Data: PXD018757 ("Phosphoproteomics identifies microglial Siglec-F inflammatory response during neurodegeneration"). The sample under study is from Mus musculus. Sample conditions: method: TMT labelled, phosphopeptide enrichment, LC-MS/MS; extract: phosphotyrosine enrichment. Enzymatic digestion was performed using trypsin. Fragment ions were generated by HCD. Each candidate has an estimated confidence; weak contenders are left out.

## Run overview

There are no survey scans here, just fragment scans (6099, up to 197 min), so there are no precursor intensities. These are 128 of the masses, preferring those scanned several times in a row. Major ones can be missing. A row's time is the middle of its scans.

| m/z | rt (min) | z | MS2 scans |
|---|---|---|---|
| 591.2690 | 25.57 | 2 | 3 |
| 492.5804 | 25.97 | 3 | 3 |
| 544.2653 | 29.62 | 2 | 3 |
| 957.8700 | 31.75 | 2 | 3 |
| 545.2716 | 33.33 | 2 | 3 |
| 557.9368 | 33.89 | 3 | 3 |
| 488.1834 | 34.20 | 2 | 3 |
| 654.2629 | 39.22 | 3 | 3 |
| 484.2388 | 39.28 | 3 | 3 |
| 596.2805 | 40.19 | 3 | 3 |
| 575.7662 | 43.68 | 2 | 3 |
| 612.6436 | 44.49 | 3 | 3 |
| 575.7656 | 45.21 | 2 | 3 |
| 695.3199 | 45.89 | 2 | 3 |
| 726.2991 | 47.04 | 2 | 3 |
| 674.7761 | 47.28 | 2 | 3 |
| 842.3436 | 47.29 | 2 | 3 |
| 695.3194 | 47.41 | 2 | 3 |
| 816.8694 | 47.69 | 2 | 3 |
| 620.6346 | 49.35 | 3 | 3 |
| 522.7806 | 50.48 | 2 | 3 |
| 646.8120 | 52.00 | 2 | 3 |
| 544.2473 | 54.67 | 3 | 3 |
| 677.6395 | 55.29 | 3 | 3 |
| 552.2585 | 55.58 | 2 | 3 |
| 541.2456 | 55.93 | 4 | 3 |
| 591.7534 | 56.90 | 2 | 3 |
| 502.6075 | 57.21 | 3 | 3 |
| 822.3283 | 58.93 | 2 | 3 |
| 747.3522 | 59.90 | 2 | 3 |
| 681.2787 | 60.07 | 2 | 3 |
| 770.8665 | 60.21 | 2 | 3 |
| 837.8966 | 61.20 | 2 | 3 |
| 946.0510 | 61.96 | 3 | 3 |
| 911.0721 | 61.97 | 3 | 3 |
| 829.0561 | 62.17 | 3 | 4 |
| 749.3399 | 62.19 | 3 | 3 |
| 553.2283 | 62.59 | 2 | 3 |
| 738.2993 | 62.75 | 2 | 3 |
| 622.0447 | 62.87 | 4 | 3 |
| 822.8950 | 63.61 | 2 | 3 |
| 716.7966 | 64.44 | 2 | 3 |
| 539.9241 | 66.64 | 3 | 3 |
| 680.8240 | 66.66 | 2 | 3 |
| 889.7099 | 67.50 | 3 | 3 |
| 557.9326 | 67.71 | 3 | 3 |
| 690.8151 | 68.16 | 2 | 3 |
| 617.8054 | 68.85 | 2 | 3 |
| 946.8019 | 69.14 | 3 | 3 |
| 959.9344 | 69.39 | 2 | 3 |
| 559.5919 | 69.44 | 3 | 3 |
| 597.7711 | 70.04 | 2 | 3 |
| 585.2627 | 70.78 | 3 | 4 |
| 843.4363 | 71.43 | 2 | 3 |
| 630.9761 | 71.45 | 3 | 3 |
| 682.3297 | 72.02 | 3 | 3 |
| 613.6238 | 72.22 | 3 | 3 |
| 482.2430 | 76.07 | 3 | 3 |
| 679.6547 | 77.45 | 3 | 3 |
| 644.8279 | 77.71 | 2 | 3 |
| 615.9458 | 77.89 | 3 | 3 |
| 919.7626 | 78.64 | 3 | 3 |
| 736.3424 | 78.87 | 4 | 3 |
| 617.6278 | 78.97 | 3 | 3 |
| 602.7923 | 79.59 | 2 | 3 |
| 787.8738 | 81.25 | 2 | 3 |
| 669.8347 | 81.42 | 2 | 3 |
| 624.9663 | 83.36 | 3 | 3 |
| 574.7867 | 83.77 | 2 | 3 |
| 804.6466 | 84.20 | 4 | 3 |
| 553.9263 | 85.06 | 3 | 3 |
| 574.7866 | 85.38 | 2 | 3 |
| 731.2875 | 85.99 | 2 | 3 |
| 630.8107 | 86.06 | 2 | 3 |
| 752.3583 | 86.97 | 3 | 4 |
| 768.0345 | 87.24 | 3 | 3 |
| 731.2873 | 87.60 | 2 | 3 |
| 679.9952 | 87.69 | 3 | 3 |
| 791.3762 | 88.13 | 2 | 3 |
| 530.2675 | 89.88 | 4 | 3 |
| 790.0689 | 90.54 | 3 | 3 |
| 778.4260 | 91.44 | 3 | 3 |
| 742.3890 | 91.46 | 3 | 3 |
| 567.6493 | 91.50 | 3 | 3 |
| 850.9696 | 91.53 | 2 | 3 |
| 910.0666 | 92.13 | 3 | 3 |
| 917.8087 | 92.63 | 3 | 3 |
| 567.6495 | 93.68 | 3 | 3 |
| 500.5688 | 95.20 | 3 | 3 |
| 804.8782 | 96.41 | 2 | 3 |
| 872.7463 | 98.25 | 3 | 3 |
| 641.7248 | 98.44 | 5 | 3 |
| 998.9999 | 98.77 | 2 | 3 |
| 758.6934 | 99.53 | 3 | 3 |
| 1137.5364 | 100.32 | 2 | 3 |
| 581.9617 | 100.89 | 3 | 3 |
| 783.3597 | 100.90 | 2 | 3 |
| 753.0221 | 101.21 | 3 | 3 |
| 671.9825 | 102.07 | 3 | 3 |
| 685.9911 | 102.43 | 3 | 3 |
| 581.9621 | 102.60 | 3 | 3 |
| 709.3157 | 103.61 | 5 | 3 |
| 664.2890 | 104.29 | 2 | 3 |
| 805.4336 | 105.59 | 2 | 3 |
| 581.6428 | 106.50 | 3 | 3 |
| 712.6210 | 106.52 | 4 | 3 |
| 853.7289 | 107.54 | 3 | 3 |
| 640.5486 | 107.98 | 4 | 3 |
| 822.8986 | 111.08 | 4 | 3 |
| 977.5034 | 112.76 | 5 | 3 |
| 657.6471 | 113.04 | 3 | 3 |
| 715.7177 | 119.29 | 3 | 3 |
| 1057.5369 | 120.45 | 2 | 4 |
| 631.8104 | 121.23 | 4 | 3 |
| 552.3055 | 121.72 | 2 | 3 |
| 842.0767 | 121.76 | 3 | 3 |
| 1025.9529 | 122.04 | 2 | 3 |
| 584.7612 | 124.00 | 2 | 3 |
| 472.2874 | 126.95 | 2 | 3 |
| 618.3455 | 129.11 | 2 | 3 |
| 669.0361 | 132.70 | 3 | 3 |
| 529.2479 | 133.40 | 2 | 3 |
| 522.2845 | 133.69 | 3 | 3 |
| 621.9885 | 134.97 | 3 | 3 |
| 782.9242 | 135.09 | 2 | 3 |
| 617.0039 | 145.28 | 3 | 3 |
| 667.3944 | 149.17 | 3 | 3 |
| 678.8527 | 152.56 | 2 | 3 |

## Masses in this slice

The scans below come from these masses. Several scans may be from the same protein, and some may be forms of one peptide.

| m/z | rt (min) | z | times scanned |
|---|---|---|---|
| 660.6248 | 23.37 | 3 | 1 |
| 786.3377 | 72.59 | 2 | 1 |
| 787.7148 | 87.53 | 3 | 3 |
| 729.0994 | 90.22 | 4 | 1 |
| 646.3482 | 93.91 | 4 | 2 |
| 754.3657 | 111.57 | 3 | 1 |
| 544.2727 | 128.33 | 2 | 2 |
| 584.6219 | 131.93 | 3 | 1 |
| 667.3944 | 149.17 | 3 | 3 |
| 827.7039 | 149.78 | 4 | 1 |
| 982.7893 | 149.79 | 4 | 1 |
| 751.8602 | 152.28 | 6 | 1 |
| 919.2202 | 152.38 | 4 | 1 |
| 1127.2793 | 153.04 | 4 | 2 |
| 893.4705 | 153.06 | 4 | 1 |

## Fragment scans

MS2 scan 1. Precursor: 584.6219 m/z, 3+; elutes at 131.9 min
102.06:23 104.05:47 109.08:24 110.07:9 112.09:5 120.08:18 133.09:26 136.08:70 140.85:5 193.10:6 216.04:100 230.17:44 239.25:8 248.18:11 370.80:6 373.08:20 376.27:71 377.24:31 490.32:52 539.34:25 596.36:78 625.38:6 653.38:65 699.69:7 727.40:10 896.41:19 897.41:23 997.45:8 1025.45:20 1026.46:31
Peptide matches:
* [TMT6plex]-FLYY[Phospho]EMGYK[TMT6plex] - near certain, 98%
From: Glycerol-3-phosphate dehydrogenase, mitochondrial (Gpd2, Q64521)
Peak identities: 102.06 is immonium E, 104.05 is immonium M, 120.08 is immonium F, 136.08 is immonium Y, 216.04 is immonium Y(ph), 230.17 is tag ion, 373.08 is internal Y[Phospho]E, 376.27 is y1, 377.24 is b1, 490.32 is b2, 539.34 is y2, 596.36 is y3, 625.38 is a3, 653.38 is b3, 727.40 is y4, 896.41 is b4, 997.45 is a5, 1025.45 is b5

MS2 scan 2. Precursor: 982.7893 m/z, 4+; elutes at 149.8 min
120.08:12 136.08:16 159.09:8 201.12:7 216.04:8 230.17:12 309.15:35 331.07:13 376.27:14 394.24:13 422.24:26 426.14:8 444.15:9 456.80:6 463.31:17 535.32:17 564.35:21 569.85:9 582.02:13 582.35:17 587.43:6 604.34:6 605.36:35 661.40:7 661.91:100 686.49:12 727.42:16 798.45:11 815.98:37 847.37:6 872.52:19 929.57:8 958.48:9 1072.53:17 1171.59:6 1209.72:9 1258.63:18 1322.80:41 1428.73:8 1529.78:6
Peptide matches:
* [TMT6plex]-K[TMT6plex]VPEPEAIPPNILSY[Phospho]LVTGISVNC[Carbamidomethyl]AYTSK[TMT6plex] - very likely, 85%
* [TMT6plex]-K[TMT6plex]VPEPEAIPPNILS[Phospho]YLVTGISVNC[Carbamidomethyl]AYTSK[TMT6plex] - long shot, 5%
Same sequence; the site is what is uncertain.
From: Plasma membrane calcium-transporting ATPase 1 (Atp2b1, G5E829)
Peak identities under the best match: 136.08 is immonium Y, 201.12 is internal LS, 216.04 is immonium Y(ph), 230.17 is tag ion, 309.15 is internal PPN, 331.07 is internal SY[Phospho], 376.27 is y1, 422.24 is internal IPPN, 426.14 is internal LSY[Phospho]-H2O, 444.15 is internal LSY[Phospho], 456.80 is b4²⁺, 463.31 is y2, 535.32 is internal PPNIL, 564.35 is y3, 569.85 is b6²⁺, 587.43 is b1, 605.36 is b7²⁺, 661.91 is b8²⁺, 686.49 is b2, 727.42 is y4, 798.45 is y5, 815.98 is b11²⁺, 872.52 is b12²⁺, 958.48 is y6, 1072.53 is y7, 1171.59 is y8, 1209.72 is b7, 1258.63 is y9, 1322.80 is b8, 1428.73 is y11, 1529.78 is y12

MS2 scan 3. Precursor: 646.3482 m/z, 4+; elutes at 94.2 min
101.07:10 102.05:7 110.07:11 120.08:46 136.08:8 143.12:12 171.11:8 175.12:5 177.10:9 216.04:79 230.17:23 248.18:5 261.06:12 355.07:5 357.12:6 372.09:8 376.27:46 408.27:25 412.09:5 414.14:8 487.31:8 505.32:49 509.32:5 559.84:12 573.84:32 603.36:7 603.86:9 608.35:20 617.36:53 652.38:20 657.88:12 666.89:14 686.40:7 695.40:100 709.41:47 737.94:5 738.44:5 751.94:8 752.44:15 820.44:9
Peptide matches:
* [TMT6plex]-K[TMT6plex]LDTTESVGIY[Phospho]QGFEK[TMT6plex] - near certain, 98%
From: Protein kinase C delta type (Prkcd, P28867)
Peak identities: 101.07 is immonium Q, 102.05 is immonium E, 120.08 is immonium F, 136.08 is immonium Y, 143.12 is internal GI-CO, 171.11 is internal GI, 216.04 is immonium Y(ph), 230.17 is tag ion, 357.12 is internal IY[Phospho], 372.09 is internal Y[Phospho]Q, 376.27 is y1, 408.27 is b3²⁺, 414.14 is internal GIY[Phospho], 487.31 is y2-H2O, 505.32 is y2, 509.32 is b5²⁺, 573.84 is b6²⁺, 608.35 is b7-H2O²⁺, 617.36 is b7²⁺, 652.38 is y3, 657.88 is b8-H2O²⁺, 666.89 is b8²⁺, 686.40 is b9-H2O²⁺, 695.40 is b9²⁺, 709.41 is y4, 751.94 is b10²⁺, 752.44 is b10²⁺ 13C, 820.44 is y5-NH3

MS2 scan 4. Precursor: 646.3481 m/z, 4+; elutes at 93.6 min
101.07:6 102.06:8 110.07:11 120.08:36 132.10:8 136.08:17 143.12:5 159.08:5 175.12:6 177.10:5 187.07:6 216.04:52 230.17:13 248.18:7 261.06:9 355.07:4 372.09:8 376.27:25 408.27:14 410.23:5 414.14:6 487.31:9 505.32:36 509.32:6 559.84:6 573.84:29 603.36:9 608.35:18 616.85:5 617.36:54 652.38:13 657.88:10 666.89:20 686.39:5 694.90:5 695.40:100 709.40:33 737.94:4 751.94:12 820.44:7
The same precursor as scan 3. Recurring here: that scan's b7²⁺, b8²⁺, b9²⁺, b10²⁺, y1, y2, y3 and y4.
Peptide matches:
* [TMT6plex]-K[TMT6plex]LDTTESVGIY[Phospho]QGFEK[TMT6plex] - near certain, 99%
From: Protein kinase C delta type (Prkcd, P28867)
Peak identities: 101.07 is immonium Q, 102.06 is immonium E, 120.08 is immonium F, 136.08 is immonium Y, 216.04 is immonium Y(ph), 230.17 is tag ion, 372.09 is internal Y[Phospho]Q, 376.27 is y1, 408.27 is b3²⁺, 410.23 is y5-H2O²⁺, 414.14 is internal GIY[Phospho], 487.31 is y2-H2O, 505.32 is y2, 509.32 is b5²⁺, 573.84 is b6²⁺, 608.35 is b7-H2O²⁺, 617.36 is b7²⁺, 652.38 is y3, 657.88 is b8-H2O²⁺, 666.89 is b8²⁺, 686.39 is b9-H2O²⁺, 695.40 is b9²⁺, 709.40 is y4, 751.94 is b10²⁺, 820.44 is y5-NH3

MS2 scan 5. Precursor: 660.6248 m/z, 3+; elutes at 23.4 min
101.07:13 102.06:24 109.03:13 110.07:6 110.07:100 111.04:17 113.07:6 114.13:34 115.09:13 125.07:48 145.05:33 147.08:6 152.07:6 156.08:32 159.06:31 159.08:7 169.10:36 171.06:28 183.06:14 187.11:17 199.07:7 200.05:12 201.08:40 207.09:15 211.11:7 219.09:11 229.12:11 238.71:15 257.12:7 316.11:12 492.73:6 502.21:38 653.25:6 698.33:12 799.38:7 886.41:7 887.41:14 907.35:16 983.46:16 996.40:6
Peptide matches: unassigned

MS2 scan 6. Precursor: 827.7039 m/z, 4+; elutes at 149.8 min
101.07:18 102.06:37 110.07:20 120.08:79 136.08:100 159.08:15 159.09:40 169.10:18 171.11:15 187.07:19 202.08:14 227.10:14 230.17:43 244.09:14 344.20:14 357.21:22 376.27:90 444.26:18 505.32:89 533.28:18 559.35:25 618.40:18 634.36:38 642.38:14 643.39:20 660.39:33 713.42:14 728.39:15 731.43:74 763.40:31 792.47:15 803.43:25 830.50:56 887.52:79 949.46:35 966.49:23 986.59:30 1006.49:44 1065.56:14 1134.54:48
Peptide matches:
* [TMT6plex]-MVVTAVGVNSQTGIIFTLLGAGGEEEEK[TMT6plex] - very likely, 90%
From: Plasma membrane calcium-transporting ATPase 1 (Atp2b1, G5E829) (or a close relative)
Peak identities: 101.07 is immonium Q, 102.06 is immonium E, 120.08 is immonium F, 159.08 is internal TG, 171.11 is internal AV, 187.07 is internal GE, 202.08 is internal NS, 230.17 is tag ion, 244.09 is internal GGE, 376.27 is y1, 505.32 is y2, 559.35 is b3, 634.36 is y3, 642.38 is b4-H2O, 660.39 is b4, 713.42 is b5-H2O, 731.43 is b5, 763.40 is y4, 830.50 is b6, 887.52 is b7, 949.46 is y6, 986.59 is b8, 1006.49 is y7, 1134.54 is y9

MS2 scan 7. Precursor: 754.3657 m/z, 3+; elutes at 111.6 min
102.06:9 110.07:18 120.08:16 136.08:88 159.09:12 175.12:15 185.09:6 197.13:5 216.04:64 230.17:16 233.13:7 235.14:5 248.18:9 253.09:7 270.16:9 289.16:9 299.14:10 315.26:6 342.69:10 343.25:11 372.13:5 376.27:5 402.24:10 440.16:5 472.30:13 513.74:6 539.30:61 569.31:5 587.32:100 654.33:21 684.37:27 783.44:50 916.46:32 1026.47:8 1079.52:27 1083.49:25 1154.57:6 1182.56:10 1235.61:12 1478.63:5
Peptide matches:
* [TMT6plex]-IEDPVY[Phospho]GVYYVDHINR - near certain, 99%
From: Membrane-associated guanylate kinase, WW and PDZ domain-containing protein 1 (Magi1, Q6RHR9)
Peak identities: 102.06 is immonium E, 110.07 is immonium H, 136.08 is immonium Y, 175.12 is y1, 197.13 is internal PV, 216.04 is immonium Y(ph), 230.17 is tag ion, 253.09 is internal DH, 270.16 is y4²⁺, 289.16 is y2, 315.26 is a1, 343.25 is b1, 402.24 is y3, 440.16 is internal PVY[Phospho], 472.30 is b2, 539.30 is y4, 569.31 is b3-H2O, 587.32 is b3, 654.33 is y5, 684.37 is b4, 783.44 is b5, 916.46 is y7, 1026.47 is b6, 1079.52 is y8, 1083.49 is b7, 1154.57 is a8, 1182.56 is b8, 1235.61 is y10

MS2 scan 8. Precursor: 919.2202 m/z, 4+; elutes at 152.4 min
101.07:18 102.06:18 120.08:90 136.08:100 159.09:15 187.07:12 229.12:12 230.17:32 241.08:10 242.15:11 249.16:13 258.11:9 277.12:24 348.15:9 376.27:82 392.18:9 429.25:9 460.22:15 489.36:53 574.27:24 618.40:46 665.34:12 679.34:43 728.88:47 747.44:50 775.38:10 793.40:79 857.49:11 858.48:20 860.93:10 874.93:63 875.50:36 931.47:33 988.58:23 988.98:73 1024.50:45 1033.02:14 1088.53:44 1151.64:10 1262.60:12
Peptide matches:
* [TMT6plex]-DDSY[Phospho]K[TMT6plex]PIVEYIDAQFEAYLQEELK[TMT6plex] - near certain, 99%
From: Septin-11 (Septin11, Q8C1B7)
Peak identities: 101.07 is immonium Q, 102.06 is immonium E, 120.08 is immonium F, 136.08 is immonium Y, 187.07 is internal DA, 229.12 is internal VE, 230.17 is tag ion, 242.15 is internal LQ, 258.11 is internal QE, 277.12 is internal FE, 348.15 is internal FEA, 376.27 is y1, 392.18 is internal VEY, 429.25 is y5-H2O²⁺, 460.22 is b2, 489.36 is y2, 574.27 is b5²⁺, 618.40 is y3, 679.34 is b7²⁺, 728.88 is b8²⁺, 747.44 is y4, 793.40 is b9²⁺, 857.49 is y5-H2O, 858.48 is y5-NH3, 874.93 is b10²⁺, 875.50 is y5, 931.47 is b11²⁺, 988.58 is y6, 988.98 is b12²⁺, 1024.50 is b13²⁺, 1088.53 is b14²⁺, 1151.64 is y7

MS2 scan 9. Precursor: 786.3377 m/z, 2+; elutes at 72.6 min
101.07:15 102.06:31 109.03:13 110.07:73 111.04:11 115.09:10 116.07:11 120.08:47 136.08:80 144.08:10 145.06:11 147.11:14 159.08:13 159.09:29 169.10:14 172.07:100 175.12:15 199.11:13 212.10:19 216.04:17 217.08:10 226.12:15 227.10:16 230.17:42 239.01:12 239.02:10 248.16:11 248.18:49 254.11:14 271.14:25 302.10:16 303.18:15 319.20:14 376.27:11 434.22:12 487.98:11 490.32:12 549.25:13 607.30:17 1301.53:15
Peptide matches: no confident match

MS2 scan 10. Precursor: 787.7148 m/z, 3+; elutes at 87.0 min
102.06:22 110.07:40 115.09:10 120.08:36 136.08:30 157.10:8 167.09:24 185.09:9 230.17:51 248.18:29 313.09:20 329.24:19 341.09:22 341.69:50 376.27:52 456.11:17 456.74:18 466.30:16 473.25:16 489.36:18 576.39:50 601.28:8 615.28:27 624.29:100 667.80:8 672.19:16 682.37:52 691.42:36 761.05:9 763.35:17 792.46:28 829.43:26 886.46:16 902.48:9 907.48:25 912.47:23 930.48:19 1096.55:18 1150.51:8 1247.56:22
Peptide matches:
* [TMT6plex]-VHTDFTPSPY[Phospho]DTDSLK[TMT6plex] - near certain, 99%
From: SAM domain-containing protein SAMSN-1 (Samsn1, P57725) (or a close relative)
Peak identities: 110.07 is immonium H, 120.08 is immonium F, 136.08 is immonium Y, 157.10 is internal PS-CO, 185.09 is internal PS, 230.17 is tag ion, 313.09 is internal PY[Phospho]-CO, 329.24 is b1, 341.09 is internal PY[Phospho], 341.69 is b4²⁺, 376.27 is y1, 456.11 is internal PY[Phospho]D, 456.74 is b6-H2O²⁺, 466.30 is b2, 489.36 is y2, 576.39 is y3, 615.28 is y8-H2O²⁺, 624.29 is y8²⁺, 667.80 is y9²⁺, 672.19 is internal PY[Phospho]DTD, 682.37 is b4, 691.42 is y4, 792.46 is y5, 829.43 is b5, 902.48 is a6, 907.48 is y6, 912.47 is b6-H2O, 930.48 is b6, 1096.55 is b8-H2O, 1150.51 is y7, 1247.56 is y8

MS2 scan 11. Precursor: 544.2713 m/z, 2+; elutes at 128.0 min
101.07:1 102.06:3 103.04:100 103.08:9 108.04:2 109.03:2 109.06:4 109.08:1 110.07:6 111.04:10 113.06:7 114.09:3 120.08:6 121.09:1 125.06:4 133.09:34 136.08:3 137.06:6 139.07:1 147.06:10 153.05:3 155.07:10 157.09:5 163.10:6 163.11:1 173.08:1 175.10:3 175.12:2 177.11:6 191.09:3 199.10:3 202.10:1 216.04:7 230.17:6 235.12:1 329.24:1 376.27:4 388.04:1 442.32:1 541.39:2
Peptide matches: unidentified

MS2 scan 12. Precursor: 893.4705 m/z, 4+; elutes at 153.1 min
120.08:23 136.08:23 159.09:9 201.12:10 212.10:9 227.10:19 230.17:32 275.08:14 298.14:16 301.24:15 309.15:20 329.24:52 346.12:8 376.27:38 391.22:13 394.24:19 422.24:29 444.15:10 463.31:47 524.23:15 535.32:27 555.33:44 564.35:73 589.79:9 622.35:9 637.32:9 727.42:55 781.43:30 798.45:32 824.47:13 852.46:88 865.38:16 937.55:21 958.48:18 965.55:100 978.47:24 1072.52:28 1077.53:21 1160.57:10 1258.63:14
Peptide matches:
* [TMT6plex]-VPEPEAIPPNILSY[Phospho]LVTGISVNC[Carbamidomethyl]AYTSK[TMT6plex] - toss-up, 45%
* [TMT6plex]-VPEPEAIPPNILS[Phospho]YLVTGISVNC[Carbamidomethyl]AYTSK[TMT6plex] - long shot, 30%
* [TMT6plex]-VPEPEAIPPNILSYLVT[Phospho]GISVNC[Carbamidomethyl]AYTSK[TMT6plex] - long shot, 15%
Same sequence; the site is what is uncertain.
From: Plasma membrane calcium-transporting ATPase 1 (Atp2b1, G5E829)
Peak identities under the best match: 136.08 is immonium Y, 201.12 is internal LS, 212.10 is internal PN, 227.10 is internal PE, 230.17 is tag ion, 275.08 is internal NC[Carbamidomethyl], 298.14 is internal PEA, 301.24 is a1, 309.15 is internal PPN, 329.24 is b1, 346.12 is internal NC[Carbamidomethyl]A, 376.27 is y1, 391.22 is y5-NH3²⁺, 422.24 is internal IPPN, 444.15 is internal LSY[Phospho], 463.31 is y2, 524.23 is internal PEPEA, 535.32 is internal PPNIL, 555.33 is b3, 564.35 is y3, 622.35 is internal PPNILS, 637.32 is internal PEPEAI, 727.42 is y4, 781.43 is b5, 798.45 is y5, 824.47 is a6, 852.46 is b6, 937.55 is a7, 958.48 is y6, 965.55 is b7, 1072.52 is y7, 1258.63 is y9

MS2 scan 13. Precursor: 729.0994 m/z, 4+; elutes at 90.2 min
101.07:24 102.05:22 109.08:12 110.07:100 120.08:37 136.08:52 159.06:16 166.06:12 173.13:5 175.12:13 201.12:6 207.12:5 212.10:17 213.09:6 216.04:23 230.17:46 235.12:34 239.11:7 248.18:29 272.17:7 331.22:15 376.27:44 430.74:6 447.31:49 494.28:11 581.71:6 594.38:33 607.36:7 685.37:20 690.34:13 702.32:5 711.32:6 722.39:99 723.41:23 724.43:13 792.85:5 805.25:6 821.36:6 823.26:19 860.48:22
Peptide matches:
* [TMT6plex]-TYIDPHTY[Phospho]EDPNQAVHEFAK[TMT6plex] - very likely, 90%
* [TMT6plex]-TYIDPHT[Phospho]YEDPNQAVHEFAK[TMT6plex] - long shot, 10%
Same sequence; the site is what is uncertain.
From: Ephrin type-A receptor 5 (Epha5, Q60629)
Peak identities under the best match: 101.07 is immonium Q, 102.05 is immonium E, 110.07 is immonium H, 120.08 is immonium F, 136.08 is immonium Y, 207.12 is internal PH-CO, 212.10 is internal PN, 213.09 is internal DP, 216.04 is immonium Y(ph), 230.17 is tag ion, 235.12 is internal PH, 239.11 is internal HT, 331.22 is b1, 376.27 is y1, 430.74 is y5²⁺, 447.31 is y2, 494.28 is b2, 594.38 is y3, 607.36 is b3, 685.37 is y10²⁺, 722.39 is b4, 723.41 is y4, 821.36 is b11²⁺, 823.26 is internal PHTY[Phospho]ED, 860.48 is y5

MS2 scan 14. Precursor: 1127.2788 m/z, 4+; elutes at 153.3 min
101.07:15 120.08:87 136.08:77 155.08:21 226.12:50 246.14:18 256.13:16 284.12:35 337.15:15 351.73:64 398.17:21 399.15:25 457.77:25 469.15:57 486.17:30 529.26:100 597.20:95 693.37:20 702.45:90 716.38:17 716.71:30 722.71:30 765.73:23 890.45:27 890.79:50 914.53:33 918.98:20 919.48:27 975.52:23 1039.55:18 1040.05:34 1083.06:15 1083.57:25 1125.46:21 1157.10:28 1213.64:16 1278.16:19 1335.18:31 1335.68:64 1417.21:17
Peptide matches:
* [TMT6plex]-K[TMT6plex]DPDERPTFEYIQSFLEDYFTATEPQY[Phospho]QPGENL - very likely, 85%
* another sequence or form - long shot, 15%
From: Tyrosine-protein kinase Yes (Yes1, Q04736)
Peak identities: 101.07 is immonium Q, 120.08 is immonium F, 136.08 is immonium Y, 155.08 is internal PG, 226.12 is internal PQ, 246.14 is y2, 284.12 is internal PGE, 351.73 is b2²⁺, 398.17 is internal PGEN, 457.77 is b4²⁺, 469.15 is internal PQY[Phospho], 529.26 is y5, 597.20 is internal PQY[Phospho]Q, 693.37 is b13³⁺, 702.45 is b2, 890.45 is b18³⁺, 890.79 is b18³⁺ 13C, 914.53 is b4, 918.98 is b11²⁺, 919.48 is b11²⁺ 13C, 975.52 is b12²⁺, 1039.55 is b13²⁺, 1040.05 is b13²⁺ 13C, 1083.06 is b14²⁺, 1083.57 is b14²⁺ 13C, 1125.46 is y9, 1335.18 is b18²⁺, 1335.68 is b18²⁺ 13C

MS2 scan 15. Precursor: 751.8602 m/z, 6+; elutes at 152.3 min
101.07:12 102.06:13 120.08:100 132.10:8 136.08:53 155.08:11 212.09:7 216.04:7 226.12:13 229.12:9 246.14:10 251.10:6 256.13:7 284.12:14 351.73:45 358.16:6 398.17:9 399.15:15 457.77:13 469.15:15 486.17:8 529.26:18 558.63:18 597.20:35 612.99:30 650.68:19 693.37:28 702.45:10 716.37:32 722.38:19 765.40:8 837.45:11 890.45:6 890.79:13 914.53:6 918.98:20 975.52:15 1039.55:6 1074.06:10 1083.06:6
Peptide matches:
* [TMT6plex]-K[TMT6plex]DPDERPTFEYIQSFLEDYFTATEPQY[Phospho]QPGENL - toss-up, 45%
* [TMT6plex]-K[TMT6plex]DPDERPTFEYIQSFLEDY[Phospho]FTATEPQYQPGENL - toss-up, 40%
* another sequence or form - long shot, 15%
Same sequence; the site is what is uncertain.
From: Tyrosine-protein kinase Yes (Yes1, Q04736)
Peak identities under the best match: 101.07 is immonium Q, 102.06 is immonium E, 120.08 is immonium F, 132.10 is y1, 136.08 is immonium Y, 155.08 is internal PG, 216.04 is immonium Y(ph), 226.12 is internal PQ, 229.12 is y2-NH3, 246.14 is y2, 284.12 is internal PGE, 351.73 is b2²⁺, 358.16 is y3-NH3, 398.17 is internal PGEN, 457.77 is b4²⁺, 469.15 is internal PQY[Phospho], 529.26 is y5, 558.63 is b10³⁺, 597.20 is internal PQY[Phospho]Q, 612.99 is b11³⁺, 650.68 is b12³⁺, 693.37 is b13³⁺, 702.45 is b2, 722.38 is b14³⁺, 837.45 is b10²⁺, 890.45 is b18³⁺, 890.79 is b18³⁺ 13C, 914.53 is b4, 918.98 is b11²⁺, 975.52 is b12²⁺, 1039.55 is b13²⁺, 1074.06 is b14-H2O²⁺, 1083.06 is b14²⁺

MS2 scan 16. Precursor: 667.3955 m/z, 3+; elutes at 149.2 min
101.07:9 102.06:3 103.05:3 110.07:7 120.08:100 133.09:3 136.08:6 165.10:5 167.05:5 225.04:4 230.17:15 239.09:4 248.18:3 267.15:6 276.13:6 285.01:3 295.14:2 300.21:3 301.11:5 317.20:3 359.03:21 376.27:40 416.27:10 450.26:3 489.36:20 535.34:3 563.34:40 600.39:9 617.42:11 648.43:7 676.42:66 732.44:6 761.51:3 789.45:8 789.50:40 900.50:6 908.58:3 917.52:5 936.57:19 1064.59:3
Peptide matches:
* [TMT6plex]-SVFIIFFQGDQLK[TMT6plex] - very likely, 90%
From: V-type proton ATPase 116 kDa subunit a 1 (Atp6v0a1, Q9Z1G4)
Peak identities: 101.07 is immonium Q, 120.08 is immonium F, 230.17 is tag ion, 267.15 is internal FF-CO, 276.13 is internal FQ, 295.14 is internal FF, 301.11 is internal QGD, 317.20 is b1, 376.27 is y1, 416.27 is b2, 450.26 is y6-H2O²⁺, 489.36 is y2, 535.34 is a3, 563.34 is b3, 600.39 is y3-NH3, 617.42 is y3, 648.43 is a4, 676.42 is b4, 732.44 is y4, 761.51 is a5, 789.50 is b5, 900.50 is y6-NH3, 908.58 is a6, 917.52 is y6, 936.57 is b6, 1064.59 is y7

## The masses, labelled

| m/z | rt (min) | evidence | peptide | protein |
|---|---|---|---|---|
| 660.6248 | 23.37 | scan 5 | unassigned | - |
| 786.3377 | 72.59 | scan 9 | unassigned | - |
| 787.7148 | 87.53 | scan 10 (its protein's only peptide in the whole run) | [TMT6plex]-VHTDFTPSPY[Phospho]DTDSLK[TMT6plex] | Samsn1 (or a close relative) (rests on one peptide) |
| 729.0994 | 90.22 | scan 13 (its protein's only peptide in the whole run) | [TMT6plex]-TYIDPHTY[Phospho]EDPNQAVHEFAK[TMT6plex] (site uncertain) | Epha5 (rests on one peptide) |
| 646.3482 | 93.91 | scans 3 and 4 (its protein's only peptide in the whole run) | [TMT6plex]-K[TMT6plex]LDTTESVGIY[Phospho]QGFEK[TMT6plex] | Prkcd (rests on one peptide) |
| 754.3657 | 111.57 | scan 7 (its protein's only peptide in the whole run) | [TMT6plex]-IEDPVY[Phospho]GVYYVDHINR | Magi1 (rests on one peptide) |
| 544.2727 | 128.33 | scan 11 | unassigned | - |
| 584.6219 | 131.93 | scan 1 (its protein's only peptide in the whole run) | [TMT6plex]-FLYY[Phospho]EMGYK[TMT6plex] | Gpd2 (rests on one peptide) |
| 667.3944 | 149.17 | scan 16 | [TMT6plex]-SVFIIFFQGDQLK[TMT6plex] | Atp6v0a1 |
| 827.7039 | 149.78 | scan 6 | [TMT6plex]-MVVTAVGVNSQTGIIFTLLGAGGEEEEK[TMT6plex] | Atp2b1 (or a close relative) |
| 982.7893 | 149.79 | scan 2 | [TMT6plex]-K[TMT6plex]VPEPEAIPPNILSY[Phospho]LVTGISVNC[Carbamidomethyl]AYTSK[TMT6plex] (site uncertain) | Atp2b1 |
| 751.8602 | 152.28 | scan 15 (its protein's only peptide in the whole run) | [TMT6plex]-K[TMT6plex]DPDERPTFEYIQSFLEDYFTATEPQY[Phospho]QPGENL (site uncertain) | Yes1 (rests on one peptide) |
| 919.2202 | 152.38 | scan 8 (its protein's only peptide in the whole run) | [TMT6plex]-DDSY[Phospho]K[TMT6plex]PIVEYIDAQFEAYLQEELK[TMT6plex] | Septin11 (rests on one peptide) |
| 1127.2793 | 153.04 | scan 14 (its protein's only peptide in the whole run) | [TMT6plex]-K[TMT6plex]DPDERPTFEYIQSFLEDYFTATEPQY[Phospho]QPGENL | Yes1 (rests on one peptide) |
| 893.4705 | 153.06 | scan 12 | [TMT6plex]-VPEPEAIPPNILSY[Phospho]LVTGISVNC[Carbamidomethyl]AYTSK[TMT6plex] (site uncertain) | Atp2b1 |

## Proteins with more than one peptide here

- Scans 2, 6 and 12: 3 peptides of Plasma membrane calcium-transporting ATPase 1 (Atp2b1, G5E829). These scans cover residues 273-300 and 499-527 of its 1220 residues. 1 of the peptides could also come from a close relative.